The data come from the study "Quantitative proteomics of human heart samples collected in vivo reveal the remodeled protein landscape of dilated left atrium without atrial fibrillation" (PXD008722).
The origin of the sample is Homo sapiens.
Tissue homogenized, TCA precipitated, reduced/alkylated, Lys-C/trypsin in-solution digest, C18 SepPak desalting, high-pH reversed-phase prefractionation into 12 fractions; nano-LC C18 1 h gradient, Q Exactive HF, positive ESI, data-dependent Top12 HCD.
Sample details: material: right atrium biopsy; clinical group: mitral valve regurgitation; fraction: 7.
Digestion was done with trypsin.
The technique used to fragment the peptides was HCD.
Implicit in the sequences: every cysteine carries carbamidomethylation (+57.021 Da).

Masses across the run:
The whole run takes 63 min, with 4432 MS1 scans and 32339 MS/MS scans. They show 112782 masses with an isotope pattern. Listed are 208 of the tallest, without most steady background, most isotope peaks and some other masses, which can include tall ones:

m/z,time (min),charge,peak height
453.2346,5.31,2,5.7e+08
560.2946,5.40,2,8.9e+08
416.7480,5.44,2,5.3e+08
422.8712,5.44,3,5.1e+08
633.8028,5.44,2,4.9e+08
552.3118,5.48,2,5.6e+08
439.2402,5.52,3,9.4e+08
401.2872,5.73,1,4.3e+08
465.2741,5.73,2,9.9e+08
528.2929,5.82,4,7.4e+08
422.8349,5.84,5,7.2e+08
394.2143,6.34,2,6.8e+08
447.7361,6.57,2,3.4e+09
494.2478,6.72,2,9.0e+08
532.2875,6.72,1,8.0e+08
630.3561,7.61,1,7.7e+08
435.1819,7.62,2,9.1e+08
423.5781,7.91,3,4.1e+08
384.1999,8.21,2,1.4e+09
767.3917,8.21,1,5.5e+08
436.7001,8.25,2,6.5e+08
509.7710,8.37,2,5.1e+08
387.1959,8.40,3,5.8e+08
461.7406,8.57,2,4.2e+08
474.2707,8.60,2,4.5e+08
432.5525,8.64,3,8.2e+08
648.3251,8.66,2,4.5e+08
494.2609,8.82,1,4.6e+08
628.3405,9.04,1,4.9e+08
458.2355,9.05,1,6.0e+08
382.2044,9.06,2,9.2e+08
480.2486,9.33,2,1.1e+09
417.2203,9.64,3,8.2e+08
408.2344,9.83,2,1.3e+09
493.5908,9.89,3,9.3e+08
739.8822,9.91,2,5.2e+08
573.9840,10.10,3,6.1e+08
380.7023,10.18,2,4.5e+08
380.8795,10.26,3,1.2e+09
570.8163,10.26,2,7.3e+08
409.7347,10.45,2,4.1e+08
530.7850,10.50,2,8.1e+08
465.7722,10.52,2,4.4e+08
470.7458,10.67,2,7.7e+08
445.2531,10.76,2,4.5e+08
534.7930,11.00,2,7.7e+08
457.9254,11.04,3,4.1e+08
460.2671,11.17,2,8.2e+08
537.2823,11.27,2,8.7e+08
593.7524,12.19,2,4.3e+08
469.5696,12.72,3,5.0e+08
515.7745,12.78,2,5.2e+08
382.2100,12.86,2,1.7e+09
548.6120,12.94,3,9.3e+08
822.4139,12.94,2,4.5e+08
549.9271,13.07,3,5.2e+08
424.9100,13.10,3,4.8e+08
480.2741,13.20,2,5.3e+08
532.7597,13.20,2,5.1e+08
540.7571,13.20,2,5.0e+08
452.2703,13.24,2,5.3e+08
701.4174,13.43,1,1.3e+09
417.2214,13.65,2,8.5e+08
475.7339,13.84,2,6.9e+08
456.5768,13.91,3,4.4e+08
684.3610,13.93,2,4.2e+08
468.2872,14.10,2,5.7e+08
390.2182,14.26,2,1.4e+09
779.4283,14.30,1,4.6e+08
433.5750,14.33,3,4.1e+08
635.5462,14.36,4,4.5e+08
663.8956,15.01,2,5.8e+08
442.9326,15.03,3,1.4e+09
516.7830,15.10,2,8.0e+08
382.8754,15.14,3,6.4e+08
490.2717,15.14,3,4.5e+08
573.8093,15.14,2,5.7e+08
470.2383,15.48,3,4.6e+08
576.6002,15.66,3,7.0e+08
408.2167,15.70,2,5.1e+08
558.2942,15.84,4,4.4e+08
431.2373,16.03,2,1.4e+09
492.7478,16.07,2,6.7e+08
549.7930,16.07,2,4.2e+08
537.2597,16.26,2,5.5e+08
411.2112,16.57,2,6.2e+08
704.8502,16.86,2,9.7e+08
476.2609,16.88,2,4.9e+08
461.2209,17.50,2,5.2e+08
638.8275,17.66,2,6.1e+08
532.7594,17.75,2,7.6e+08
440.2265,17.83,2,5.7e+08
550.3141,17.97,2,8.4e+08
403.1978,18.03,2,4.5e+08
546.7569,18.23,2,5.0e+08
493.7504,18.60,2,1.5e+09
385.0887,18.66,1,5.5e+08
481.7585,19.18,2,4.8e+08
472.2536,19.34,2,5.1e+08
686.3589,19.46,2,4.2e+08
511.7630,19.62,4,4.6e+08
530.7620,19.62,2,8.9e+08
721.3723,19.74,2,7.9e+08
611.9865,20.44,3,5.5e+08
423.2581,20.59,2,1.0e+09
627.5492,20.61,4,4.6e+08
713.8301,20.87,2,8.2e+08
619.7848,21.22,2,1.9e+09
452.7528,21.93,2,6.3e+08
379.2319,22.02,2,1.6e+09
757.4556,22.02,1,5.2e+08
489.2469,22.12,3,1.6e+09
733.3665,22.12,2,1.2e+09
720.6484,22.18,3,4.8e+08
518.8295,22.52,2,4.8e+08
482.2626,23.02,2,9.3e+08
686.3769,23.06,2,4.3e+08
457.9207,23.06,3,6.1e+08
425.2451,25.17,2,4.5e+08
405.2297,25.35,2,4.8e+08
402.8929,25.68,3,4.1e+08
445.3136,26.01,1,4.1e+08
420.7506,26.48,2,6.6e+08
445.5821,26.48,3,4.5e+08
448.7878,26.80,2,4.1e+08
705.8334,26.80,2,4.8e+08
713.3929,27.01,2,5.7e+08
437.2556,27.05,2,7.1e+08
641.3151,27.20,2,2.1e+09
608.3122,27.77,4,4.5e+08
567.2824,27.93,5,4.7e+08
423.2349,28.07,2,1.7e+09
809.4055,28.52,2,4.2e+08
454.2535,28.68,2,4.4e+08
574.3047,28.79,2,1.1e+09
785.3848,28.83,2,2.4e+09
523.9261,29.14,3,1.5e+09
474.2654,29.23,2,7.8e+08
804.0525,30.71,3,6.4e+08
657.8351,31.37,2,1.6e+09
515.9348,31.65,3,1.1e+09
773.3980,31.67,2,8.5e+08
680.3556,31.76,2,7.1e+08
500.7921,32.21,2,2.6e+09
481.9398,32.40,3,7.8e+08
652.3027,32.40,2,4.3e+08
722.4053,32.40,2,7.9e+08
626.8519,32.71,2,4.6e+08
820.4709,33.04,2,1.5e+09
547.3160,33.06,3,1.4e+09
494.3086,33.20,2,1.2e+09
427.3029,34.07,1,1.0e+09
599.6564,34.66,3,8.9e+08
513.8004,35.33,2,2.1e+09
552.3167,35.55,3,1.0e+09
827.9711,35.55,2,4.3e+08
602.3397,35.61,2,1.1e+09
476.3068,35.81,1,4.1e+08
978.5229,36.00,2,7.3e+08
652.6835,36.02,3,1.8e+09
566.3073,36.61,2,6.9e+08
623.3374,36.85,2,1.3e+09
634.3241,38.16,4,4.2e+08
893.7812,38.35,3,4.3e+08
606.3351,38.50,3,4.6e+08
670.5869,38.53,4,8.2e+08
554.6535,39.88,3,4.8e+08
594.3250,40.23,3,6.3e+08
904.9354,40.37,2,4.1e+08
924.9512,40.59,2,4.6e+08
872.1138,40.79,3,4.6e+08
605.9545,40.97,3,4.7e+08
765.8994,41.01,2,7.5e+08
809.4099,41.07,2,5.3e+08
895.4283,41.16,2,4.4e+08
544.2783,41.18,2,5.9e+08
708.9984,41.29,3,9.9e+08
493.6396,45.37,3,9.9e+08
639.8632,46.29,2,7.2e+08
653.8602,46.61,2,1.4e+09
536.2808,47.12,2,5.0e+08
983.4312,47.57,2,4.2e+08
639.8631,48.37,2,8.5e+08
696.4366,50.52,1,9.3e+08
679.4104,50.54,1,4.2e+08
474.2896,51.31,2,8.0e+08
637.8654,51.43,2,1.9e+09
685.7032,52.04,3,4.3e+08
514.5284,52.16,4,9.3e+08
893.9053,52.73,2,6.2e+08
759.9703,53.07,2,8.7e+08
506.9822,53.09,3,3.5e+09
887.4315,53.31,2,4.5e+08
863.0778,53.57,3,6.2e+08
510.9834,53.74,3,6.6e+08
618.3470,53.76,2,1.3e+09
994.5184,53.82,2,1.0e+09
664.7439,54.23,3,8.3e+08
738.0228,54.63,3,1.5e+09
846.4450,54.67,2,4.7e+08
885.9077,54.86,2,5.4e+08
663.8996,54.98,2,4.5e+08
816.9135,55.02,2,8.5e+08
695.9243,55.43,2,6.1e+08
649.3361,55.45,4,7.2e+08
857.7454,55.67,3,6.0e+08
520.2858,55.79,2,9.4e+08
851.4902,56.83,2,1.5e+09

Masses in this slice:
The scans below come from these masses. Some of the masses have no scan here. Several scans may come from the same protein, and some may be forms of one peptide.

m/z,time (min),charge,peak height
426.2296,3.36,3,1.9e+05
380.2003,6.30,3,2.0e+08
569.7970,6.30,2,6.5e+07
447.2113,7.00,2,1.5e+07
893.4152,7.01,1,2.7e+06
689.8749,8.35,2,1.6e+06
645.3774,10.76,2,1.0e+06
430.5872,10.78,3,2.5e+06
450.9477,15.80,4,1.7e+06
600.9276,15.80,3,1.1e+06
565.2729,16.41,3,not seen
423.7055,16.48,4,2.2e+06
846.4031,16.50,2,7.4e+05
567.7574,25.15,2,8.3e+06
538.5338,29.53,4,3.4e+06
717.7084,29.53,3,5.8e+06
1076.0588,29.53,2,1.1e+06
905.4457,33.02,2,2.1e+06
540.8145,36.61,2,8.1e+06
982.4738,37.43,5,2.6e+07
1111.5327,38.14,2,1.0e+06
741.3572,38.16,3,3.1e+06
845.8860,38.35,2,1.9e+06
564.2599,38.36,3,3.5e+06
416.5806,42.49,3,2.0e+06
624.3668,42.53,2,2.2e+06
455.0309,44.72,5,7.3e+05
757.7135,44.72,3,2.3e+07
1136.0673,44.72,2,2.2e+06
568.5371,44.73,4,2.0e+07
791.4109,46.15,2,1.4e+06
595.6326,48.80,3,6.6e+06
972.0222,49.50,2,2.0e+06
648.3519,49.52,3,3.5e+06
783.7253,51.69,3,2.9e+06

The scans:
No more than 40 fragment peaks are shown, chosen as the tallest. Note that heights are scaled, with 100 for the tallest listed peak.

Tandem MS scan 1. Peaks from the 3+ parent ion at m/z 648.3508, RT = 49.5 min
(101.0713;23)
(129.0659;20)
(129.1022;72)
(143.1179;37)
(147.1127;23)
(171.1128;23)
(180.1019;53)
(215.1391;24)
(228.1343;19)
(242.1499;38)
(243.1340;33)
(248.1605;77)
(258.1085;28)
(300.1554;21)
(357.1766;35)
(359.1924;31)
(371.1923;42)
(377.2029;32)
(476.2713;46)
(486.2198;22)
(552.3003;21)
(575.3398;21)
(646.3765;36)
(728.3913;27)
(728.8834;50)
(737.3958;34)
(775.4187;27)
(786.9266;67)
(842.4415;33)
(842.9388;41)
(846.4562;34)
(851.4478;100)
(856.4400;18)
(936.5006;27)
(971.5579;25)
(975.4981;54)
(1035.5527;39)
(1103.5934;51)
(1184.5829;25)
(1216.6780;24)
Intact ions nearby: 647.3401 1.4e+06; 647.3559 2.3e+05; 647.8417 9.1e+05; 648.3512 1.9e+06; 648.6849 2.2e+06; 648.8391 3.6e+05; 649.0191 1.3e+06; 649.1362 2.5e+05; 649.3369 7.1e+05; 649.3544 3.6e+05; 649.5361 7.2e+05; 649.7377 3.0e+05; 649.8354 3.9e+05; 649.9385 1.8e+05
Marked peaks: 147.1127 (y1 +K), 248.1605 (y2 +T), 377.2029 (y3 +E), 476.2713 (y4 +V), 575.3398 (y5 +V), 646.3765 (y6 +A), 775.4187 (y7 +E), 846.4562 (y8 +A), 975.4981 (y9 +E), 1103.5934 (y10 +K), 552.3003 (y10^2), 1216.6780 (y11 +I), 737.3958 (y13^2 +QE), 786.9266 (y14^2 +V), 851.4478 (y15^2 +E), 936.5006 (y17^2 +GI), 129.0659 (b2 +AG), 242.1499 (b3 +I), 371.1923 (b4 +E), 129.1022 (y1-18), 359.1924 (y3-18), 180.1019 (y3-18^2), 728.3913 (y13-18^2), 728.8834 (y13-17^2), 842.4415 (y15-18^2), 842.9388 (y15-17^2), 101.0713 (a2), 143.1179 (internal GI-28), 171.1128 (internal GI), 215.1391 (internal IE-28), 228.1343 (internal VQ), 243.1340 (internal IE), 258.1085 (internal QE), 300.1554 (internal GIE), 357.1766 (internal EVQ), 486.2198 (internal EVQE)
Sequence: AGIEVQEIKEAEAVVETK (confident)

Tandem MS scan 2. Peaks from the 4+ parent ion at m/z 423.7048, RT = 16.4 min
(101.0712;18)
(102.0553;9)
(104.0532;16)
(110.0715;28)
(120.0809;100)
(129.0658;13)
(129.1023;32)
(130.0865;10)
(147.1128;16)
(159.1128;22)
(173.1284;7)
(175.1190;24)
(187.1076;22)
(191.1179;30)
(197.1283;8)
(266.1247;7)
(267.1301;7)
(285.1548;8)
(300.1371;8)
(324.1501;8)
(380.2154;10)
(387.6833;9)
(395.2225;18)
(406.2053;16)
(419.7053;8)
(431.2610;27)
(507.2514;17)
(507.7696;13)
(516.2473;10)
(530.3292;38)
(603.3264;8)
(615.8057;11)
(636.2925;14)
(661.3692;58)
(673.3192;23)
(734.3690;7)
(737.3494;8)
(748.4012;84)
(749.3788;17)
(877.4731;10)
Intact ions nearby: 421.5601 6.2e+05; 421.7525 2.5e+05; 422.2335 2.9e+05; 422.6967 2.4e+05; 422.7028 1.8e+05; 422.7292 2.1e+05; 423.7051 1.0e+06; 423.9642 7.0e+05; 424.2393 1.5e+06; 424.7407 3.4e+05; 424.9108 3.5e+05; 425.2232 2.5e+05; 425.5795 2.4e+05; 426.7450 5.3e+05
Marked peaks: 175.1190 (y1 +R), 406.2053 (y4 +SSG), 507.2514 (y5 +T), 636.2925 (y6 +E), 749.3788 (y7 +L), 877.4731 (y8 +K), 507.7696 (y9^2 +H), 615.8057 (y11^2 +SE), 673.3192 (y12^2 +D), 737.3494 (y14^2 +GA), 191.1179 (a2), 102.0553 (Imm-E), 110.0715 (Imm-H), 120.0809 (Imm-F)
Sequence: AFGADSEHKLETSSGR (confident)
Further peaks fit a co-eluting peptide: VSMVGQVK (2+, m/z 424.24): 147.1128 (y1), 187.1076 (b2), 431.2610 (y4), 530.3292 (y5), 661.3692 (y6), 748.4012 (y7)

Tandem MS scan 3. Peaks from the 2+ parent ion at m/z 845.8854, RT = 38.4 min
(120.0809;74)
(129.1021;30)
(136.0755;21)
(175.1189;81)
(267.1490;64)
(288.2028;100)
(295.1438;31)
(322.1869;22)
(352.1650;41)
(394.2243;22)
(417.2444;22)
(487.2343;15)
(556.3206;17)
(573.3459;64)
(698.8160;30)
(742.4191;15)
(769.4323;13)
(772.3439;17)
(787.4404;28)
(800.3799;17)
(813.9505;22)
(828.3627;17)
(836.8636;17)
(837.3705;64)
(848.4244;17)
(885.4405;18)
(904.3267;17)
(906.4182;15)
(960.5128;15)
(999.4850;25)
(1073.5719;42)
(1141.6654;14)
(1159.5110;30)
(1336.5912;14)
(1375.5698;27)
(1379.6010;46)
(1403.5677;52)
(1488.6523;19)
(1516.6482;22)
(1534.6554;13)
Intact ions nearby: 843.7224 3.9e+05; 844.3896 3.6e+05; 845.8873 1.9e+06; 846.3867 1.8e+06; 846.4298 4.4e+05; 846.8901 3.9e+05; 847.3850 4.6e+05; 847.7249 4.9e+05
Marked peaks: 175.1189 (y1 +R), 288.2028 (y2 +L), 417.2444 (y3 +E), 573.3459 (y4 +R), 787.4404 (y6 +VD), 394.2243 (y6^2), 698.8160 (y11^2), 772.3439 (y12^2 +F), 295.1438 (b2 +FF), 352.1650 (b3 +G), 904.3267 (b7), 1403.5677 (b11), 1516.6482 (b12 +L), 556.3206 (y4-17), 769.4323 (y6-18), 885.4405 (y7-17), 999.4850 (y8-17), 1159.5110 (y9-17), 1379.6010 (y11-17), 267.1490 (a2), 1375.5698 (a11), 1488.6523 (a12), 837.3705 (prec-17^2), 120.0809 (Imm-F), 136.0755 (Imm-Y)
Sequence: FFGYCNDVDRELR (confident)

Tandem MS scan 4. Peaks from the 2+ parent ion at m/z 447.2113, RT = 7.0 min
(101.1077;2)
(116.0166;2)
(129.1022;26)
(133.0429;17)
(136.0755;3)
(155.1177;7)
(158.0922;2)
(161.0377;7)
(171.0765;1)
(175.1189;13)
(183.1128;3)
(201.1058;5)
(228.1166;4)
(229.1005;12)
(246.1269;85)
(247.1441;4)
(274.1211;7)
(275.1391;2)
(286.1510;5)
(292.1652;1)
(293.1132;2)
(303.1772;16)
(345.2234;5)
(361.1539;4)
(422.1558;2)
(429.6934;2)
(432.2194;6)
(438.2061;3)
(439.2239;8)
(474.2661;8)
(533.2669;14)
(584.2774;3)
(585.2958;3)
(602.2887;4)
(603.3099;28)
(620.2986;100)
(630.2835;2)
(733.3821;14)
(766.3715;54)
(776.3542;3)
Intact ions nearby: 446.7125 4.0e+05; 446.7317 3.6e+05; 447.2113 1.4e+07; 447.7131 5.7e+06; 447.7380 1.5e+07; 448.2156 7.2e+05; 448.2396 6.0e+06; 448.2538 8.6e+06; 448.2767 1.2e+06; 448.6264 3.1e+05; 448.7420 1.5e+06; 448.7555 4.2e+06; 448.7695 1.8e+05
Marked peaks: 175.1189 (y1 +R), 303.1772 (y2 +Q), 432.2194 (y3 +E), 533.2669 (y4 +T), 620.2986 (y5 +S), 733.3821 (y6 +L), 274.1211 (b2 +CL), 361.1539 (b3 +S), 158.0922 (y1-17), 286.1510 (y2-17), 602.2887 (y5-18), 133.0429 (a1), 246.1269 (a2), 438.2061 (prec-18^2)
Sequence: CLSTEQR (confident)

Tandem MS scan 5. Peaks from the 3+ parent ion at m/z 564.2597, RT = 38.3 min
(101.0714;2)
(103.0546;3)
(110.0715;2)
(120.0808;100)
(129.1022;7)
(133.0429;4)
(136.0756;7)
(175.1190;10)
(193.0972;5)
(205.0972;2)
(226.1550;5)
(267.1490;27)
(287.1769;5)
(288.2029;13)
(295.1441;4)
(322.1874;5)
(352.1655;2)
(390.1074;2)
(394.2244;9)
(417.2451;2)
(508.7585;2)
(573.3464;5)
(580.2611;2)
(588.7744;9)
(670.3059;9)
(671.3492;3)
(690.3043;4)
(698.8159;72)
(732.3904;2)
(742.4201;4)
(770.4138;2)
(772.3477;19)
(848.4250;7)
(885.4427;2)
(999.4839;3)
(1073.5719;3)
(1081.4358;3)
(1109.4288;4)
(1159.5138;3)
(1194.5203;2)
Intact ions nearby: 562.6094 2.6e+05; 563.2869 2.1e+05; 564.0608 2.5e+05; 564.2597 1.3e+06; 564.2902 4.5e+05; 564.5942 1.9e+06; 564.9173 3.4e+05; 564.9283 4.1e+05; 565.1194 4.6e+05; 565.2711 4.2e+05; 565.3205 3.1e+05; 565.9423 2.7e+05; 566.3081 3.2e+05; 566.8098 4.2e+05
The same neutral mass as scan 3, in a different charge state and at about the same time. The peaks in common include that scan's b3, y1, y2, y3, y4, y6^2, y11^2 and y12^2.
Marked peaks: 175.1190 (y1 +R), 288.2029 (y2 +L), 417.2451 (y3 +E), 573.3464 (y4 +R), 287.1769 (y4^2), 394.2244 (y6^2 +VD), 508.7585 (y8^2 +ND), 588.7744 (y9^2 +C), 670.3059 (y10^2 +Y), 698.8159 (y11^2 +G), 772.3477 (y12^2 +F), 295.1441 (b2 +FF), 352.1655 (b3 +G), 671.3492 (y5-17), 770.4138 (y6-17), 885.4427 (y7-17), 999.4839 (y8-17), 1159.5138 (y9-17), 580.2611 (y9-17^2), 690.3043 (y11-17^2), 267.1490 (a2), 205.0972 (internal FG), 390.1074 (internal CND), 120.0808 (Imm-F), 133.0429 (Imm-C(cam)), 136.0756 (Imm-Y)
Sequence: FFGYCNDVDRELR (confident)

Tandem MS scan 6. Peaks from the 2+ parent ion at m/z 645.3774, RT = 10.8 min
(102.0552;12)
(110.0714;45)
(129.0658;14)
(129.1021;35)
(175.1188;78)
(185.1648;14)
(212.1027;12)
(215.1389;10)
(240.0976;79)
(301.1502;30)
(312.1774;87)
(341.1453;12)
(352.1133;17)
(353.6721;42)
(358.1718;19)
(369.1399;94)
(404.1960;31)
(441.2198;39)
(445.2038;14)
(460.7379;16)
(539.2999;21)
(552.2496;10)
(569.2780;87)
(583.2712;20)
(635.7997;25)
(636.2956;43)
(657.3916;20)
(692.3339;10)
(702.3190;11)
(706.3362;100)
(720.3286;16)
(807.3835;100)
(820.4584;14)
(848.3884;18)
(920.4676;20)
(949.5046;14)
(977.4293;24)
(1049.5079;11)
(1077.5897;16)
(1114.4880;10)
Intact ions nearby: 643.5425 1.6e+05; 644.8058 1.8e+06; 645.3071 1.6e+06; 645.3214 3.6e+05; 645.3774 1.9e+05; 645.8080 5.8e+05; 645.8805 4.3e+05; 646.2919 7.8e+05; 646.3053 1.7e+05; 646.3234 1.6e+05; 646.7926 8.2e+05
Marked peaks: 657.3916 (y6), 820.4584 (y7 +Y), 949.5046 (y8 +E), 1077.5897 (y9 +K), 539.2999 (y9^2), 129.1021 (y1-18), 185.1648 (a2), 102.0552 (Imm-E)
Sequence: VIKEYPGKEVK (probable)

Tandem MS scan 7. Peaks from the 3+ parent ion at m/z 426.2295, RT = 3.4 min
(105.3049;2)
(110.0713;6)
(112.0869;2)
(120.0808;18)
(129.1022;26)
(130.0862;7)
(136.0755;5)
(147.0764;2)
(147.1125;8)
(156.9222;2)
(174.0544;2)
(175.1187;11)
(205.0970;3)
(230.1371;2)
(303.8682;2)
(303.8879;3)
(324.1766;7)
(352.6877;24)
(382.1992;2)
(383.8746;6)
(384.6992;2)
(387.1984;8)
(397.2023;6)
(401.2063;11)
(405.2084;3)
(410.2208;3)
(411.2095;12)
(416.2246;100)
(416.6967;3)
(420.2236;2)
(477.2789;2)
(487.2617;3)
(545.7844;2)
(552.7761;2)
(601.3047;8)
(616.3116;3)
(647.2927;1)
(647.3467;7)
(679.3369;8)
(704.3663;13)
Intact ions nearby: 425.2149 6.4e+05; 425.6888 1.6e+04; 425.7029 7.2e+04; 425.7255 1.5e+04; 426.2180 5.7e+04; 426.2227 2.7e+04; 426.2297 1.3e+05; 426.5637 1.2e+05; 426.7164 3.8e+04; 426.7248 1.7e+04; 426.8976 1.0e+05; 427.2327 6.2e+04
Marked peaks: none
Sequence: no confident match

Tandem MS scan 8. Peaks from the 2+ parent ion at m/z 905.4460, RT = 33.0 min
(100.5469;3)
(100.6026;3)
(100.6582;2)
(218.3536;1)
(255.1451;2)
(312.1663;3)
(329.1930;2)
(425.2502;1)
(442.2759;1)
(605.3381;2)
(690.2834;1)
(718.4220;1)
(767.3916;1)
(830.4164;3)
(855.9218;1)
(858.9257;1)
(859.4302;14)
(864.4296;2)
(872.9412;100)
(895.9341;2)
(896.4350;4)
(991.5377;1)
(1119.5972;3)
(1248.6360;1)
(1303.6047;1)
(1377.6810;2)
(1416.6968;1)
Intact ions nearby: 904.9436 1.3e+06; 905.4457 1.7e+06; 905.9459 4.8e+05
Marked peaks: 329.1930 (y3 +GPR), 442.2759 (y4 +L), 605.3381 (y5 +Y), 718.4220 (y6 +L), 991.5377 (y8 +CI), 1119.5972 (y9 +Q), 1248.6360 (y10 +E), 1377.6810 (y11 +E), 767.3916 (y12^2 +R), 690.2834 (b5), 255.1451 (y2-17), 312.1663 (y3-17), 425.2502 (y4-17), 1303.6047 (b10-64), 1416.6968 (b11-64), 872.9412 (prec-64^2), 895.9341 (prec-18^2), 896.4350 (prec-17^2)
Sequence: M[+15.9949]QREEQCILYLGPR as its M+1 isotope (confident)

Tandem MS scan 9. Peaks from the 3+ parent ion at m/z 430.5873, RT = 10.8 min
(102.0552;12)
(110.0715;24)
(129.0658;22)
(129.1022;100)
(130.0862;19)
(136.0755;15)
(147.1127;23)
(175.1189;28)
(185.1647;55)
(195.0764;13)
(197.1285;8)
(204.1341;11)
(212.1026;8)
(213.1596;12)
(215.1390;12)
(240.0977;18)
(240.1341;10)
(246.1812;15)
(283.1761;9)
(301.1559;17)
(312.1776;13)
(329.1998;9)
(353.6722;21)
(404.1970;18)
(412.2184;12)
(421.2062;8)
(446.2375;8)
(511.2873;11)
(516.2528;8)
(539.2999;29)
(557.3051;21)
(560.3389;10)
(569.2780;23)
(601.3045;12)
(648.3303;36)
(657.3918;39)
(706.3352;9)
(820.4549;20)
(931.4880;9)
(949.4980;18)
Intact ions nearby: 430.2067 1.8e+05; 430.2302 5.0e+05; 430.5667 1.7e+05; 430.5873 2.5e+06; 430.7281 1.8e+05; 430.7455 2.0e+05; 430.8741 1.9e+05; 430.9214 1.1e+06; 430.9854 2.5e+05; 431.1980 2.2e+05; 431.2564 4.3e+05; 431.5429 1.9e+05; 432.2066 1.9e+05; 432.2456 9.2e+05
Same neutral mass as scan 6, at another charge and at about the same time. Shared peaks include scan 6's y6, y7, y8 and y9^2.
Marked peaks: 147.1127 (y1 +K), 246.1812 (y2 +V), 560.3389 (y5 +GKE), 657.3918 (y6 +P), 329.1998 (y6^2), 820.4549 (y7 +Y), 949.4980 (y8 +E), 539.2999 (y9^2 +K), 213.1596 (b2 +VI), 129.1022 (y1-18), 130.0862 (y1-17), 931.4880 (y8-18), 185.1647 (a2), 283.1761 (internal PGK), 412.2184 (internal PGKE), 421.2062 (internal KEY), 446.2375 (internal YPGK), 511.2873 (internal PGKEV), 102.0552 (Imm-E), 136.0755 (Imm-Y)
Sequence: VIKEYPGKEVK (confident)

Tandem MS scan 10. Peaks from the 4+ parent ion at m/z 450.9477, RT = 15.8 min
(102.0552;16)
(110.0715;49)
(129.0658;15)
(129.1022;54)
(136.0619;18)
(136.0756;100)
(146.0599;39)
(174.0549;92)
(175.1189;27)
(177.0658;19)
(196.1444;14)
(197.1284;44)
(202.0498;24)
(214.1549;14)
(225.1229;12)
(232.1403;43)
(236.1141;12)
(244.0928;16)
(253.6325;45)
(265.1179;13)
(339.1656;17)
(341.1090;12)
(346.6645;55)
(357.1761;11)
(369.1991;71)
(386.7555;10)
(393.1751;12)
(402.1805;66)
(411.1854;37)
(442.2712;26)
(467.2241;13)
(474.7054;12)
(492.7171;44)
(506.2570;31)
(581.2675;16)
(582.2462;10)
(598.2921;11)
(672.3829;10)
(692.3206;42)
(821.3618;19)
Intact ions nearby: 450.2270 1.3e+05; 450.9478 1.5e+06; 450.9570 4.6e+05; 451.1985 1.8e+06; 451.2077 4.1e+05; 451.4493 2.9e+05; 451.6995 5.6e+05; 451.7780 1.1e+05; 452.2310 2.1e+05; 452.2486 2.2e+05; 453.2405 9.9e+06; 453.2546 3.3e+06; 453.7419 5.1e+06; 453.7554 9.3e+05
Marked peaks: 175.1189 (y1 +R), 232.1403 (y2 +G), 369.1991 (y3 +H), 506.2570 (y4 +H), 253.6325 (y4^2), 692.3206 (y6 +GE), 346.6645 (y6^2), 821.3618 (y7 +E), 411.1854 (y7^2), 492.7171 (y8^2 +Y), 357.1761 (b3 +QID), 402.1805 (y7-18^2), 225.1229 (b2-17), 339.1656 (b3-18), 467.2241 (b4-18), 581.2675 (b5-18), 582.2462 (b5-17), 214.1549 (a2), 244.0928 (internal DQ), 102.0552 (Imm-E), 110.0715 (Imm-H), 136.0756 (Imm-Y)
Sequence: QIDQNW[+31.9898]YEGEHHGR (probable)

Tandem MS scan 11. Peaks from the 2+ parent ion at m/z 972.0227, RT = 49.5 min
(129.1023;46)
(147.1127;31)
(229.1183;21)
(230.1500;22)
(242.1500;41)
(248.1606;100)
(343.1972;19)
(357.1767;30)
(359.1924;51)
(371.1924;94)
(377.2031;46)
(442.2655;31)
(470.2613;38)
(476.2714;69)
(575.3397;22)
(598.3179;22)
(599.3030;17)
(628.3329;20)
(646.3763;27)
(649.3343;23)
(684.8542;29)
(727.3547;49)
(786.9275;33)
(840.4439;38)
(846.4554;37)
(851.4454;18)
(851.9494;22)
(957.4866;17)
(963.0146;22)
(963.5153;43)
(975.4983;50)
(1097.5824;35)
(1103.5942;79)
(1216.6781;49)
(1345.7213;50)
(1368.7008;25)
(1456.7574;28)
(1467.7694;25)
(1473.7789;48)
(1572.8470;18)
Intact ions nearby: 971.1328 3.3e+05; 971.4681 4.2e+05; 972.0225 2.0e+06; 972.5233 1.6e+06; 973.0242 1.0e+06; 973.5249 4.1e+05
Same neutral mass as scan 1, at another charge and at about the same time. The peaks in common include scan 1's y5, y6, y8, y9, y10, y11, y14^2 and y15^2.
Marked peaks: 147.1127 (y1 +K), 248.1606 (y2 +T), 377.2031 (y3 +E), 476.2714 (y4 +V), 575.3397 (y5 +V), 646.3763 (y6 +A), 846.4554 (y8 +AE), 975.4983 (y9 +E), 1103.5942 (y10 +K), 1216.6781 (y11 +I), 1345.7213 (y12 +E), 1473.7789 (y13 +Q), 1572.8470 (y14 +V), 786.9275 (y14^2), 851.4454 (y15^2 +E), 242.1500 (b3 +AGI), 371.1924 (b4 +E), 470.2613 (b5 +V), 598.3179 (b6 +Q), 727.3547 (b7 +E), 840.4439 (b8 +I), 1097.5824 (b10 +KE), 649.3343 (b12^2 +AE), 1368.7008 (b13 +A), 684.8542 (b13^2), 1467.7694 (b14 +V), 129.1023 (y1-18), 230.1500 (y2-18), 359.1924 (y3-18), 957.4866 (y9-18), 1456.7574 (y13-17), 343.1972 (a4), 442.2655 (a5), 963.0146 (prec-18^2), 963.5153 (prec-17^2), 229.1183 (internal EV), 357.1767 (internal EVQ), 851.9494 (y15^2 iso1)
Sequence: AGIEVQEIKEAEAVVETK (confident)

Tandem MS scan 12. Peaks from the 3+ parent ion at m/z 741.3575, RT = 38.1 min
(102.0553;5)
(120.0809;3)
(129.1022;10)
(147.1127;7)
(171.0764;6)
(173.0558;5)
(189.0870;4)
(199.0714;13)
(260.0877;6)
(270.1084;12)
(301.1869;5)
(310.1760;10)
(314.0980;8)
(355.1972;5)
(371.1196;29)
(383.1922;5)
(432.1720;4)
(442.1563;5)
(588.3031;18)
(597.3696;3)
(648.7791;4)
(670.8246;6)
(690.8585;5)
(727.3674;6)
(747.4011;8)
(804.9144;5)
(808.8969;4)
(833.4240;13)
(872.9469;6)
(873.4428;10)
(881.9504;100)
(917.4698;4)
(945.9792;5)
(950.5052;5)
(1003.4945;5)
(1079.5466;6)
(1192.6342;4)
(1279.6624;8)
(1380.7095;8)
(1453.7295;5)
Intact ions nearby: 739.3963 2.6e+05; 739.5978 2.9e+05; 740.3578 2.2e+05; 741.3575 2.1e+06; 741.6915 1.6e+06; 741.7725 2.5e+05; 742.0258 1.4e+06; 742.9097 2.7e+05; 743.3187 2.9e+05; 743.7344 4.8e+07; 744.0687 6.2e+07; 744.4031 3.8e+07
Marked peaks: 147.1127 (y1 +K), 310.1760 (y2 +Y), 950.5052 (y7), 1079.5466 (y8 +E), 1192.6342 (y9 +L), 1279.6624 (y10 +S), 1380.7095 (y11 +T), 690.8585 (y11^2), 747.4011 (y12^2 +L), 804.9144 (y13^2 +D), 833.4240 (y14^2 +G), 881.9504 (y15^2 +P), 917.4698 (y16^2 +A), 945.9792 (y17^2 +G), 1003.4945 (y18^2 +D), 129.1022 (y1-18), 588.3031 (y9-17^2), 872.9469 (y15-18^2), 873.4428 (y15-17^2), 199.0714 (b2-18), 314.0980 (b3-18), 371.1196 (b4-18), 442.1563 (b5-18), 102.0553 (a1), 189.0870 (a2), 173.0558 (internal DG), 260.0877 (internal SDG), 270.1084 (internal PGD), 383.1922 (internal PGDL)
Sequence: ESDGAPGDLTSLENERQIYK (confident)

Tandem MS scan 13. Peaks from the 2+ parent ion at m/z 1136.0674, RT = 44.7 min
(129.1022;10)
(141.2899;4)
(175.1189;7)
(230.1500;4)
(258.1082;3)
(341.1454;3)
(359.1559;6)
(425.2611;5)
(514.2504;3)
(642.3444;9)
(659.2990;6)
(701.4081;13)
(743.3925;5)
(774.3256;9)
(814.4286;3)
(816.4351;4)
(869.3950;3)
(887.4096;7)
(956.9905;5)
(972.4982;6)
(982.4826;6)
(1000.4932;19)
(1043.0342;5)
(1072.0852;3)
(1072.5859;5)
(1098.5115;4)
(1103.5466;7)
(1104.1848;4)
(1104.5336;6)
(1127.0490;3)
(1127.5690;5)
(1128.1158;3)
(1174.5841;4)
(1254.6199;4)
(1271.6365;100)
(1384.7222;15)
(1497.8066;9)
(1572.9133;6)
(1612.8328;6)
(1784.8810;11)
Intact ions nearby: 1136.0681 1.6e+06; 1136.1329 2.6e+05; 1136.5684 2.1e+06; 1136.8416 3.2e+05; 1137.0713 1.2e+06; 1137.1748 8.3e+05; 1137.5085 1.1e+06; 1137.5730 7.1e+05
Marked peaks: 175.1189 (y1 +R), 425.2611 (y3 +HI), 701.4081 (y5 +YI), 816.4351 (y6 +D), 1103.5466 (y9 +GTE), 1174.5841 (y10 +A), 1271.6365 (y11 +P), 1384.7222 (y12 +L), 1497.8066 (y13 +L), 1612.8328 (y14 +D), 1784.8810 (y16 +GD), 956.9905 (y17^2 +K), 1043.0342 (y19^2 +AT), 258.1082 (b3 +ADA), 359.1559 (b4 +T), 659.2990 (b7 +KGD), 774.3256 (b8 +D), 887.4096 (b9 +L), 1000.4932 (b10 +L), 1254.6199 (y11-17), 341.1454 (b4-18), 869.3950 (b9-18), 982.4826 (b10-18), 972.4982 (a10), 230.1500 (internal TK)
Sequence: ADATKGDDLLPAGTEDYIHIR (confident)

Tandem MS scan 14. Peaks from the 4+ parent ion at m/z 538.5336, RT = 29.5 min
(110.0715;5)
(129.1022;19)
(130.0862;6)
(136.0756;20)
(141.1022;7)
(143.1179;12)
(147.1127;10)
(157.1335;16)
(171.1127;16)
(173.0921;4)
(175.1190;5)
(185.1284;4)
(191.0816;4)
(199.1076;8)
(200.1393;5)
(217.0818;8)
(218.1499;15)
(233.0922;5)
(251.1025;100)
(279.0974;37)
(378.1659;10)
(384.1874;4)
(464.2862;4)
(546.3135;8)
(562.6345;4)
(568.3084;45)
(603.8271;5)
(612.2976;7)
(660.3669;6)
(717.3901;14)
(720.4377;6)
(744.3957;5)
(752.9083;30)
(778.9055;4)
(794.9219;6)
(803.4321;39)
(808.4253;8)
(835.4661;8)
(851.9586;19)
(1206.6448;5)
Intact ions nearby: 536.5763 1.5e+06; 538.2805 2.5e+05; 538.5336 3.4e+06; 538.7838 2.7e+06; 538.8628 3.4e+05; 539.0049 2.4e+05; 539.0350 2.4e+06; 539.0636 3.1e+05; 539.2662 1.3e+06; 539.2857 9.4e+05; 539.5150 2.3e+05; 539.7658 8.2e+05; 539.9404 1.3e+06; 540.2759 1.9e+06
Marked peaks: 147.1127 (y1 +K), 218.1499 (y2 +A), 464.2862 (y4 +FV), 720.4377 (y6 +KQ), 835.4661 (y7 +D), 546.3135 (y9^2 +QK), 1206.6448 (y10 +D), 603.8271 (y10^2), 660.3669 (y11^2 +L), 717.3901 (y12^2 +N), 752.9083 (y13^2 +A), 803.4321 (y14^2 +T), 851.9586 (y15^2 +P), 568.3084 (y15^3), 279.0974 (b2 +DY), 378.1659 (b3 +V), 612.2976 (b16^3), 129.1022 (y1-18), 130.0862 (y1-17), 200.1393 (y2-18), 744.3957 (y13-17^2), 794.9219 (y14-17^2), 251.1025 (a2), 143.1179 (internal VA-28), 171.1127 (internal VA), 173.0921 (internal TA), 199.1076 (internal PT), 384.1874 (internal PTAN), 136.0756 (Imm-Y)
Sequence: DYVAPTANLDQKDKQFVAK (confident)

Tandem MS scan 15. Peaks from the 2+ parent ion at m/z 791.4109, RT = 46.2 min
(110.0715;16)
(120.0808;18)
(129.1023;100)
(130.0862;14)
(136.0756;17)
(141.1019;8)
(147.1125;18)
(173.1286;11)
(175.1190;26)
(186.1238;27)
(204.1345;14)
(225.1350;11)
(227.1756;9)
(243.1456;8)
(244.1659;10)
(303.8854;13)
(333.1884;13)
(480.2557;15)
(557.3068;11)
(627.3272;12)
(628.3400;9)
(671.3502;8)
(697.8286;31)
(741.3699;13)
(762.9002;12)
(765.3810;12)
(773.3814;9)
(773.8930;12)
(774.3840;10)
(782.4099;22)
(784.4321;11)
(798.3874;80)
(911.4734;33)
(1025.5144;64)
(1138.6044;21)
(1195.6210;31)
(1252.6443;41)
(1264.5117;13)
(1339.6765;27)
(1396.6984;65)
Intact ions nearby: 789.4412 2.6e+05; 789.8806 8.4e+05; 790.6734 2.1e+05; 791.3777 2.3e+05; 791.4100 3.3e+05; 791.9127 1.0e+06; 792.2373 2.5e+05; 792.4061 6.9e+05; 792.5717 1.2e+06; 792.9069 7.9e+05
Marked peaks: 175.1190 (y1 +R), 333.1884 (y3 +AS), 480.2557 (y4 +F), 627.3272 (y5 +F), 741.3699 (y6 +N), 798.3874 (y7 +G), 911.4734 (y8 +L), 1025.5144 (y9 +N), 1138.6044 (y10 +L), 1195.6210 (y11 +G), 1252.6443 (y12 +G), 1339.6765 (y13 +S), 1396.6984 (y14 +G), 762.9002 (y15^2 +K), 186.1238 (b2 +GK), 243.1456 (b3 +G), 557.3068 (b7), 671.3502 (b8 +N), 784.4321 (b9 +L), 225.1350 (b3-18), 782.4099 (prec-18^2), 120.0808 (Imm-F)
Sequence: GKGSGGLNLGNFFASR (confident)

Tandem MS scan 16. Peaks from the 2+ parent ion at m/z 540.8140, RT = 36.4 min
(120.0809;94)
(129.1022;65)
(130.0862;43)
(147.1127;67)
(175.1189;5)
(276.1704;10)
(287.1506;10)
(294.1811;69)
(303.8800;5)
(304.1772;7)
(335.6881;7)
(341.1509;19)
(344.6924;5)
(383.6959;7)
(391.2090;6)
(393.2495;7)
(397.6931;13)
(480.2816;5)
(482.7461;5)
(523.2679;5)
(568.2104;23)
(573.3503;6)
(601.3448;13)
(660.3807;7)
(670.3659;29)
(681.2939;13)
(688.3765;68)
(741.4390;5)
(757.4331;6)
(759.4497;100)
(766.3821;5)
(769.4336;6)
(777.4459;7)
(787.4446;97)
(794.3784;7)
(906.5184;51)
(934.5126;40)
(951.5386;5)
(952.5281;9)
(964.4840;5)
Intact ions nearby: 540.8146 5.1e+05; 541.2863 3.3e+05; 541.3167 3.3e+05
Marked peaks: 147.1127 (y1 +K), 294.1811 (y2 +F), 393.2495 (y3 +V), 480.2816 (y4 +S), 777.4459 (y7 +SPL), 304.1772 (b2 +FR), 391.2090 (b3 +S), 601.3448 (b5 +PL), 688.3765 (b6 +S), 344.6924 (b6^2), 787.4446 (b7 +V), 934.5126 (b8 +F), 129.1022 (y1-18), 130.0862 (y1-17), 276.1704 (y2-18), 287.1506 (b2-17), 670.3659 (b6-18), 335.6881 (b6-18^2), 769.4336 (b7-18), 573.3503 (a5), 660.3807 (a6), 759.4497 (a7), 906.5184 (a8), 120.0809 (Imm-F)
Sequence: FRSPLSVFK (confident)

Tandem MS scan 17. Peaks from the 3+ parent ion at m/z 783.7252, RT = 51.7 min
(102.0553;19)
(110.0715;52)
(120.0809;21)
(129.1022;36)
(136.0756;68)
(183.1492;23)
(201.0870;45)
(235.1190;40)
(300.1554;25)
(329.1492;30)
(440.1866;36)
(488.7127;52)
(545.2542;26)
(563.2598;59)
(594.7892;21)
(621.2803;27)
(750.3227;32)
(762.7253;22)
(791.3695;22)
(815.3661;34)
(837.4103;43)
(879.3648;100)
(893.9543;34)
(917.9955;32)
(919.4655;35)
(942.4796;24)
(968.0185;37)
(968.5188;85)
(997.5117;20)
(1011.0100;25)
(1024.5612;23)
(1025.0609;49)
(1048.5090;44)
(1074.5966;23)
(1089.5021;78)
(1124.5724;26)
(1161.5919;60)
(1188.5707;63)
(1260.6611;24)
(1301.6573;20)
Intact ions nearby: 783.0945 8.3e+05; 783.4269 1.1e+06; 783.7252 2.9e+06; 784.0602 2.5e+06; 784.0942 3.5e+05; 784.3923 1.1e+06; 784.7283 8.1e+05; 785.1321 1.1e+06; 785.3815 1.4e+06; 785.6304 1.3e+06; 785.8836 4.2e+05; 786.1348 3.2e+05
Marked peaks: 329.1492 (y2 +YF), 563.2598 (y4 +PH), 791.3695 (y6 +DL), 919.4655 (y7 +K), 1048.5090 (y8 +E), 1161.5919 (y9 +I), 1260.6611 (y10 +V), 621.2803 (b5), 750.3227 (b6 +E), 879.3648 (b7 +E), 440.1866 (b7^2), 488.7127 (b8^2 +P), 1089.5021 (b9 +L), 545.2542 (b9^2), 1188.5707 (b10 +V), 594.7892 (b10^2), 1301.6573 (b11 +I), 837.4103 (b14^2 +EKD), 893.9543 (b15^2 +L), 942.4796 (b16^2 +P), 1011.0100 (b17^2 +H), 815.3661 (b7-64), 1124.5724 (b10-64), 235.1190 (internal PH), 102.0553 (Imm-E), 110.0715 (Imm-H), 120.0809 (Imm-F), 136.0756 (Imm-Y)
Sequence: RYGPM[+15.9949]EEPLVIEKDLPHYF (confident)

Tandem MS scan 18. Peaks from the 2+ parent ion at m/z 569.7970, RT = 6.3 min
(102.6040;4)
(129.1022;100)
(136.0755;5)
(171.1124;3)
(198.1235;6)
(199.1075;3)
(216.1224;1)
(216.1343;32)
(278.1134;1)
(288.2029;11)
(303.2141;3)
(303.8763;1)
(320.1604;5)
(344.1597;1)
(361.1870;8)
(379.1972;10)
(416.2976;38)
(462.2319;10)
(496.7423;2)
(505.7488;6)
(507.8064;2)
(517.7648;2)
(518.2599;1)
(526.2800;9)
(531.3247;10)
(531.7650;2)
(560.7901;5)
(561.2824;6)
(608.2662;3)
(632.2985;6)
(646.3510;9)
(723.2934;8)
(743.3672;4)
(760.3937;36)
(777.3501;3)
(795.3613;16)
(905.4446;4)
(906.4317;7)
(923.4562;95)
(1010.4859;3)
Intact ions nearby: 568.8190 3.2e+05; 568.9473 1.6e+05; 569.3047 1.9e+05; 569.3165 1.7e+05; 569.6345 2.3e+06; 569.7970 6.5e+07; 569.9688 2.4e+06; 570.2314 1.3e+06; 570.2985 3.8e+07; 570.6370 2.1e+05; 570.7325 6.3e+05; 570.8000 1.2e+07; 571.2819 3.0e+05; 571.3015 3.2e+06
Marked peaks: 303.2141 (y2 +RK), 416.2976 (y3 +I), 531.3247 (y4 +D), 646.3510 (y5 +D), 760.3937 (y6 +N), 923.4562 (y7 +Y), 462.2319 (y7^2), 526.2800 (y8^2 +K), 216.1343 (b2 +SK), 379.1972 (b3 +Y), 608.2662 (b5 +ND), 723.2934 (b6 +D), 496.7423 (b8^2 +IR), 129.1022 (y1-18), 743.3672 (y6-17), 905.4446 (y7-18), 906.4317 (y7-17), 517.7648 (y8-17^2), 198.1235 (b2-18), 199.1075 (b2-17), 361.1870 (b3-18), 560.7901 (prec-18^2), 561.2824 (prec-17^2), 278.1134 (internal YN), 136.0755 (Imm-Y)
Sequence: SKYNDDIRK (confident)

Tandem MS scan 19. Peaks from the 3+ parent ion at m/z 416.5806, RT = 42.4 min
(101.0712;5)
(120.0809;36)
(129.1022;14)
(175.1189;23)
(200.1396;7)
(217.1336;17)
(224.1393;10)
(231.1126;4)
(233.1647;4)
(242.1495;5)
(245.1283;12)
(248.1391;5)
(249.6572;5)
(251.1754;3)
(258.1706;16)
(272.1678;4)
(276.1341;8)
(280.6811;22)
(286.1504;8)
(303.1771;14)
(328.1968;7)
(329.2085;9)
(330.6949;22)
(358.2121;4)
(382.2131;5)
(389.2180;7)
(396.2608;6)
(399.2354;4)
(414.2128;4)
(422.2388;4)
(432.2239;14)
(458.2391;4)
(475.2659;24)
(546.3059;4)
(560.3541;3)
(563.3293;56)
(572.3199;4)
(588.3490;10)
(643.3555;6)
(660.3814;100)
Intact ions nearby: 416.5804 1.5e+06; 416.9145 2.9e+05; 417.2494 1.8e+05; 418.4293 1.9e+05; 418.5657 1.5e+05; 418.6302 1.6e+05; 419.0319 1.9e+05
Marked peaks: 175.1189 (y1 +R), 303.1771 (y2 +Q), 563.3293 (y4 +FL), 660.3814 (y5 +P), 330.6949 (y5^2), 200.1396 (b2 +AK), 328.1968 (b3 +Q), 475.2659 (b4 +F), 588.3490 (b5 +L), 286.1504 (y2-17), 399.2354 (y3-17), 546.3059 (y4-17), 643.3555 (y5-17), 458.2391 (b4-17), 560.3541 (a5), 217.1336 (internal PF-28), 242.1495 (internal LQ), 245.1283 (internal PF), 248.1391 (internal QF-28), 276.1341 (internal QF), 358.2121 (internal FLP), 389.2180 (internal QFL), 101.0712 (Imm-Q), 120.0809 (Imm-F)
Sequence: AKQFLPFLQR (confident)

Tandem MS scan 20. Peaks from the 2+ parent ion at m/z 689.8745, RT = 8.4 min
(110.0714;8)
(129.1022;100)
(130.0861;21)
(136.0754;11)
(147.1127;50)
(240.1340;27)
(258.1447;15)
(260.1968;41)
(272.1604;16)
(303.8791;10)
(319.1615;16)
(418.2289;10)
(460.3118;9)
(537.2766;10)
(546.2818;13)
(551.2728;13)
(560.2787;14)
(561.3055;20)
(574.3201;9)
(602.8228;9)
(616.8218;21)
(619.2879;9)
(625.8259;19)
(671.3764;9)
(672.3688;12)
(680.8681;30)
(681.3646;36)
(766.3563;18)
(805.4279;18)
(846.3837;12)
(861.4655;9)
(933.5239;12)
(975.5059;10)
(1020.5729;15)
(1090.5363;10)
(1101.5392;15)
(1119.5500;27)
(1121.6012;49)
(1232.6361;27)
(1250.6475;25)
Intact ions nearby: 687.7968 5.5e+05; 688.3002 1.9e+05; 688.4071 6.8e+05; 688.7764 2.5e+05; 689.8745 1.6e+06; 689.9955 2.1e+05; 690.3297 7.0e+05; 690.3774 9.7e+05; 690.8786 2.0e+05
Marked peaks: 147.1127 (y1 +K), 260.1968 (y2 +L), 460.3118 (y4 +TV), 805.4279 (y7 +DTE), 933.5239 (y8 +K), 1121.6012 (y10 +TS), 561.3055 (y10^2), 1250.6475 (y11 +E), 625.8259 (y11^2), 258.1447 (b2 +KE), 574.3201 (b5 +TSK), 1119.5500 (b10), 560.2787 (b10^2), 1232.6361 (b11 +L), 616.8218 (b11^2), 129.1022 (y1-18), 130.0861 (y1-17), 240.1340 (b2-18), 1101.5392 (b10-18), 551.2728 (b10-18^2), 680.8681 (prec-18^2), 681.3646 (prec-17^2)
Sequence: KETSKDTETVLK (confident)

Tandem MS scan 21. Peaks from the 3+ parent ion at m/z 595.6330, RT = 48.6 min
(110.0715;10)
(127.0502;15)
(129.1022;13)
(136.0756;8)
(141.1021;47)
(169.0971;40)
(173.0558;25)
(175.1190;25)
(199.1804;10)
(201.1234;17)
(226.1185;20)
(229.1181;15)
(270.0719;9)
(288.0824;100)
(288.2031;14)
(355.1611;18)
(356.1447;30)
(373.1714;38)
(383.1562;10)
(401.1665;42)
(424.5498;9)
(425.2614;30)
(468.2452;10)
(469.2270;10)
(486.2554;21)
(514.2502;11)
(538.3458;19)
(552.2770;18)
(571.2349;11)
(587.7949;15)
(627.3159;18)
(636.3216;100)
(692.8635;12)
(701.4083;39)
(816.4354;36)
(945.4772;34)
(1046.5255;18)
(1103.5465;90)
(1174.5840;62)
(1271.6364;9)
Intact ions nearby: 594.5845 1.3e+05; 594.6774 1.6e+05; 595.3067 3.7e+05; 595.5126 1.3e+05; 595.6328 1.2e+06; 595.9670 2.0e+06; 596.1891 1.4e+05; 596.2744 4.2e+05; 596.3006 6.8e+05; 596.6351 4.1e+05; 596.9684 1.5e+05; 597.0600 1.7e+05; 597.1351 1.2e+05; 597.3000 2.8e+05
Compared with scan 13, this peptide measures about 486.24 Da lighter. Recurring here: scan 13's y1, y3, y5, y6, y9, y10 and y11. Moved by the same mass: that scan's b7 to 173.0558 (b2 here), b8 to 288.0824 (b3 here), b9 to 401.1665 (b4 here), b10 to 514.2502 (b5 here).
Marked peaks: 175.1190 (y1 +R), 288.2031 (y2 +I), 425.2614 (y3 +H), 538.3458 (y4 +I), 701.4083 (y5 +Y), 816.4354 (y6 +D), 945.4772 (y7 +E), 1046.5255 (y8 +T), 1103.5465 (y9 +G), 552.2770 (y9^2), 1174.5840 (y10 +A), 587.7949 (y10^2), 1271.6364 (y11 +P), 636.3216 (y11^2), 692.8635 (y12^2 +L), 173.0558 (b2 +GD), 288.0824 (b3 +D), 401.1665 (b4 +L), 514.2502 (b5 +L), 627.3159 (y11-18^2), 270.0719 (b3-18), 383.1562 (b4-18), 373.1714 (a4), 486.2554 (a5), 141.1021 (internal PA-28), 169.0971 (internal PA), 201.1234 (internal DL-28), 226.1185 (internal PAG), 229.1181 (internal DL), 571.2349 (internal PAGTED), 110.0715 (Imm-H), 136.0756 (Imm-Y)
Sequence: GDDLLPAGTEDYIHIR (confident)

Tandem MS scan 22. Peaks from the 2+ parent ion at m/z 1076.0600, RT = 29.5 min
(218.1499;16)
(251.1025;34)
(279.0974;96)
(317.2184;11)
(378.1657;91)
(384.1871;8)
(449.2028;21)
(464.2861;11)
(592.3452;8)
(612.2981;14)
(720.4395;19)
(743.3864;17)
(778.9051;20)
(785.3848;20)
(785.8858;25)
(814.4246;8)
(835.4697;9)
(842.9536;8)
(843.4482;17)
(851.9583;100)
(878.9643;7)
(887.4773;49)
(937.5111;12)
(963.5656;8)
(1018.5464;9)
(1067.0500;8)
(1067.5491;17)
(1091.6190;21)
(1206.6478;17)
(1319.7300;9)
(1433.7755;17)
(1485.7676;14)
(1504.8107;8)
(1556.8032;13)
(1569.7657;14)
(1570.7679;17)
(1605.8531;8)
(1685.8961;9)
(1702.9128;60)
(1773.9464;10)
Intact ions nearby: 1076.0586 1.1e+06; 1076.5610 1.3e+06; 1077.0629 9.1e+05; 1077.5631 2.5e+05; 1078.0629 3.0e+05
Same neutral mass as scan 14, in a different charge state and at about the same time. Shared peaks include that scan's b2, b3, y2, y4, y6, y7, y10 and y15^2.
Marked peaks: 218.1499 (y2 +AK), 317.2184 (y3 +V), 464.2861 (y4 +F), 592.3452 (y5 +Q), 720.4395 (y6 +K), 835.4697 (y7 +D), 963.5656 (y8 +K), 1091.6190 (y9 +Q), 1206.6478 (y10 +D), 1319.7300 (y11 +L), 1433.7755 (y12 +N), 1504.8107 (y13 +A), 1605.8531 (y14 +T), 1702.9128 (y15 +P), 851.9583 (y15^2), 1773.9464 (y16 +A), 887.4773 (y16^2), 1018.5464 (y18^2 +YV), 279.0974 (b2 +DY), 378.1657 (b3 +V), 449.2028 (b4 +A), 1685.8961 (y15-17), 842.9536 (y15-18^2), 843.4482 (y15-17^2), 878.9643 (y16-17^2), 251.1025 (a2), 1067.0500 (prec-18^2), 1067.5491 (prec-17^2), 384.1871 (internal PTAN), 612.2981 (internal PTANLD)
Sequence: DYVAPTANLDQKDKQFVAK (confident)

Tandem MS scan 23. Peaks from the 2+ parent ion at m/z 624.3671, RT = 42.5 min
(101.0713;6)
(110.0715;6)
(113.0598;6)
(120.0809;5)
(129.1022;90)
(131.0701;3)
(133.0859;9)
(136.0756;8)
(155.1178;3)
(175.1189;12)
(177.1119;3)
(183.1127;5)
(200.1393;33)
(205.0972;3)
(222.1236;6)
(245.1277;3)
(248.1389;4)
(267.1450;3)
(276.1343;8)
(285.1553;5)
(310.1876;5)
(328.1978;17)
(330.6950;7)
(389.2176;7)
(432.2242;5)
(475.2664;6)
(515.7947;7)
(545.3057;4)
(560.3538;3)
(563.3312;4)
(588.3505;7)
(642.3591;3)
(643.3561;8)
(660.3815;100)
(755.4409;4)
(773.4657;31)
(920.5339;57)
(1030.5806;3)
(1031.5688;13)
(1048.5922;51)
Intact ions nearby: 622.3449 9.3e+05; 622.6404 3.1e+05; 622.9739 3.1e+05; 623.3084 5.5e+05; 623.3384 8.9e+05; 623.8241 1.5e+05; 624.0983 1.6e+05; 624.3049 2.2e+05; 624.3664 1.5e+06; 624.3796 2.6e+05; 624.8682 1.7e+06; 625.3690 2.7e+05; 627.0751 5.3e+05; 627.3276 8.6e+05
Same neutral mass as scan 19, in a different charge state and at about the same time. Shared peaks include that scan's b2, b3, b4, b5, y1, y4, y5 and y5^2.
Marked peaks: 175.1189 (y1 +R), 563.3312 (y4 +FLQ), 660.3815 (y5 +P), 330.6950 (y5^2), 773.4657 (y6 +L), 920.5339 (y7 +F), 1048.5922 (y8 +Q), 200.1393 (b2 +AK), 328.1978 (b3 +Q), 475.2664 (b4 +F), 588.3505 (b5 +L), 643.3561 (y5-17), 1031.5688 (y8-17), 183.1127 (b2-17), 310.1876 (b3-18), 560.3538 (a5), 245.1277 (internal PF), 248.1389 (internal QF-28), 276.1343 (internal QF), 389.2176 (internal QFL), 101.0713 (Imm-Q), 120.0809 (Imm-F)
Sequence: AKQFLPFLQR (confident)

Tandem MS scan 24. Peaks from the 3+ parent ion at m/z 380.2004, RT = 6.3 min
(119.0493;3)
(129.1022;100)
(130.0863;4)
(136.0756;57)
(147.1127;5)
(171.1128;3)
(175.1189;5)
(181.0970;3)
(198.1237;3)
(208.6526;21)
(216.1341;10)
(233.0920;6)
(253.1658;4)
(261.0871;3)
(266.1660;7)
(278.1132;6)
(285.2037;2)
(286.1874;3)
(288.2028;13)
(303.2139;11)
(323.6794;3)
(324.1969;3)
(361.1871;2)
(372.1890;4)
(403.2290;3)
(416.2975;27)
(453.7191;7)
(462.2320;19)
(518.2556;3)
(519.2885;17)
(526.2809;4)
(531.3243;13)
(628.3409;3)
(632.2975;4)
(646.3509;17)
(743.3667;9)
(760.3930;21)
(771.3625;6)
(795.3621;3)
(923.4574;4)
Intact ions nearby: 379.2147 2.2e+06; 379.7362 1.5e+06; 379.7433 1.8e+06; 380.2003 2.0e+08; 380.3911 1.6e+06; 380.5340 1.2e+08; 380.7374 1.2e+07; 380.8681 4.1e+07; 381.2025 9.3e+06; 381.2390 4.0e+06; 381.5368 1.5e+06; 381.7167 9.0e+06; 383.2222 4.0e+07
The same neutral mass as scan 18, at another charge and at about the same time. The peaks in common include that scan's y2, y3, y4, y5, y6, y7, y7^2 and y8^2.
Marked peaks: 147.1127 (y1 +K), 303.2139 (y2 +R), 416.2975 (y3 +I), 208.6526 (y3^2), 531.3243 (y4 +D), 266.1660 (y4^2), 646.3509 (y5 +D), 323.6794 (y5^2), 760.3930 (y6 +N), 923.4574 (y7 +Y), 462.2320 (y7^2), 526.2809 (y8^2 +K), 216.1341 (b2 +SK), 129.1022 (y1-18), 130.0863 (y1-17), 285.2037 (y2-18), 286.1874 (y2-17), 628.3409 (y5-18), 743.3667 (y6-17), 372.1890 (y6-17^2), 453.7191 (y7-17^2), 198.1237 (b2-18), 361.1871 (b3-18), 181.0970 (b3-18^2), 278.1132 (internal YN), 136.0756 (Imm-Y)
Sequence: SKYNDDIRK (confident)

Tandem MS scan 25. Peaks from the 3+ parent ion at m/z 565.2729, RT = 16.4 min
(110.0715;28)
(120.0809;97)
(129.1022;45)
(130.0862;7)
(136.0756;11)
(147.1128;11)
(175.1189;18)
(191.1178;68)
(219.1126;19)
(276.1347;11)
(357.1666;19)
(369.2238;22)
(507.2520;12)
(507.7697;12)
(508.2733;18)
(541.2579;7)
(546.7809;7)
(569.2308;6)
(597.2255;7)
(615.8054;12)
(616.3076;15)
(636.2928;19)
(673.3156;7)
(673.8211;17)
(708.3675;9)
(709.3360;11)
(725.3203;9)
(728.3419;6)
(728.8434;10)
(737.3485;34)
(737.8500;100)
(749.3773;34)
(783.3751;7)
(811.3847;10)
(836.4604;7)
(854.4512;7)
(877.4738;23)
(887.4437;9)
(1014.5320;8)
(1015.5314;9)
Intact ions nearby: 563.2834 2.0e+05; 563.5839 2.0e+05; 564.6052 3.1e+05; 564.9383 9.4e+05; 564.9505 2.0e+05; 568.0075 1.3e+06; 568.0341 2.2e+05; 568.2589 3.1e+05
Marked peaks: 175.1189 (y1 +R), 507.2520 (y5), 636.2928 (y6 +E), 749.3773 (y7 +L), 877.4738 (y8 +K), 1014.5320 (y9 +H), 507.7697 (y9^2), 615.8054 (y11^2 +SE), 673.3156 (y12^2 +D), 737.3485 (y14^2 +GA), 219.1126 (b2 +AF), 276.1347 (b3 +G), 728.3419 (y14-18^2), 728.8434 (y14-17^2), 191.1178 (a2), 110.0715 (Imm-H), 120.0809 (Imm-F), 508.2733 (y9^2 iso1), 616.3076 (y11^2 iso1), 673.8211 (y12^2 iso1), 737.8500 (y14^2 iso1), 1015.5314 (y9 iso1)
Sequence: AFGADSEHKLETSSGR as its M+2 isotope (confident)

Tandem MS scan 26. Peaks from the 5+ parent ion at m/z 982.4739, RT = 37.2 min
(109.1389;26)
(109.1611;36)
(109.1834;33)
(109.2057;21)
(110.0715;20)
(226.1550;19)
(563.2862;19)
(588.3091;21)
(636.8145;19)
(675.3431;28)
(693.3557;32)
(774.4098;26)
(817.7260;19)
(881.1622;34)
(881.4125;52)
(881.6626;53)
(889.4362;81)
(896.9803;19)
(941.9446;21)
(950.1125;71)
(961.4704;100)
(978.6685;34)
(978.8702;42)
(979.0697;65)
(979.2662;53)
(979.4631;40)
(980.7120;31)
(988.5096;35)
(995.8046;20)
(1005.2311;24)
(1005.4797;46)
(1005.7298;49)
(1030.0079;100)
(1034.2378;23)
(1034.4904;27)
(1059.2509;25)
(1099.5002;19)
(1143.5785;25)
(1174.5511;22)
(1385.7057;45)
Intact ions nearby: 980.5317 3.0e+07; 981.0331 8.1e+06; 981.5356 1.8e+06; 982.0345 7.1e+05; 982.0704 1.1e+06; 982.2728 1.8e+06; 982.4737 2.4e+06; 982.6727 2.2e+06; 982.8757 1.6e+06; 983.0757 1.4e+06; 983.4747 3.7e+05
Marked peaks: none
Sequence: unidentified

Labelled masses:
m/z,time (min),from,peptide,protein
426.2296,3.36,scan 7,unknown,-
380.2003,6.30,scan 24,SKYNDDIRK,FIS1
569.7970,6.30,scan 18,SKYNDDIRK,FIS1
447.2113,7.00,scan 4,CLSTEQR,SORBS1
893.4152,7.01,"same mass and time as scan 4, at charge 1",CLSTEQR,SORBS1
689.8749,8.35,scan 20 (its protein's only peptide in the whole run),KETSKDTETVLK,ARFGAP3 (rests on one peptide)
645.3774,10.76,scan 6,VIKEYPGKEVK,EXOC1
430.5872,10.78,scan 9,VIKEYPGKEVK,EXOC1
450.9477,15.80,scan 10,QIDQNW[+31.9898]YEGEHHGR,SORBS1
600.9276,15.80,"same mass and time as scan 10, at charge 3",QIDQNW[+31.9898]YEGEHHGR,SORBS1
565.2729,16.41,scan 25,AFGADSEHKLETSSGR as its M+2 isotope,a variant or close relative of PAM
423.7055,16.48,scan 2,AFGADSEHKLETSSGR,a variant or close relative of PAM
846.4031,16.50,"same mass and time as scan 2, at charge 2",AFGADSEHKLETSSGR,a variant or close relative of PAM
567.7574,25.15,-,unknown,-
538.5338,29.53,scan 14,DYVAPTANLDQKDKQFVAK,SND1
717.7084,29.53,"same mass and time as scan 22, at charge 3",DYVAPTANLDQKDKQFVAK,SND1
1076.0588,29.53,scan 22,DYVAPTANLDQKDKQFVAK,SND1
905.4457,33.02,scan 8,M[+15.9949]QREEQCILYLGPR as its M+1 isotope,FKBP5
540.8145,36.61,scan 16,FRSPLSVFK,PAM
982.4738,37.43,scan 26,unknown,-
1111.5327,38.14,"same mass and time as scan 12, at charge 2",ESDGAPGDLTSLENERQIYK,SORBS1
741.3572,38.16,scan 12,ESDGAPGDLTSLENERQIYK,SORBS1
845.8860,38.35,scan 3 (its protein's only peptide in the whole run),FFGYCNDVDRELR,CMC2 (rests on one peptide)
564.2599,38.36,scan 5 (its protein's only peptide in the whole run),FFGYCNDVDRELR,CMC2 (rests on one peptide)
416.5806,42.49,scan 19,AKQFLPFLQR,SND1
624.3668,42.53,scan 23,AKQFLPFLQR,SND1
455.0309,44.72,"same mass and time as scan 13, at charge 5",ADATKGDDLLPAGTEDYIHIR,EIF1B
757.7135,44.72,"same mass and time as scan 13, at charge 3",ADATKGDDLLPAGTEDYIHIR,EIF1B
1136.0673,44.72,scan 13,ADATKGDDLLPAGTEDYIHIR,EIF1B
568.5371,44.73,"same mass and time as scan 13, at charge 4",ADATKGDDLLPAGTEDYIHIR,EIF1B
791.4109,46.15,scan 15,GKGSGGLNLGNFFASR,PAM
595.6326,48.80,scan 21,GDDLLPAGTEDYIHIR,EIF1B (or a close relative)
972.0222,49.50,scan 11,AGIEVQEIKEAEAVVETK,PAM
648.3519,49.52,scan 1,AGIEVQEIKEAEAVVETK,PAM
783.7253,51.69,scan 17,RYGPM[+15.9949]EEPLVIEKDLPHYF,GPX4

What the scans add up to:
- Scans 1, 2, 11, 15, 16 and 25: 4 peptides of Peptidyl-glycine alpha-amidating monooxygenase (PAM, P19021) or of its close relatives.
- Scans 4, 10 and 12: 3 peptides of Sorbin and SH3 domain-containing protein 1 (SORBS1, Q9BX66). These scans cover residues 664-683, 825-838 and 1159-1165 of its 1292 residues.
- Scans 13 and 21: 2 peptides of Eukaryotic translation initiation factor 1b (EIF1B, O60739). These scans cover residues 14-34 of its 113 residues. 1 of the peptides could also come from a close relative.
- Scans 14, 19, 22 and 23: 2 peptides of Staphylococcal nuclease domain-containing protein 1 (SND1, Q7KZF4). These scans cover residues 328-346 and 514-523 of its 910 residues.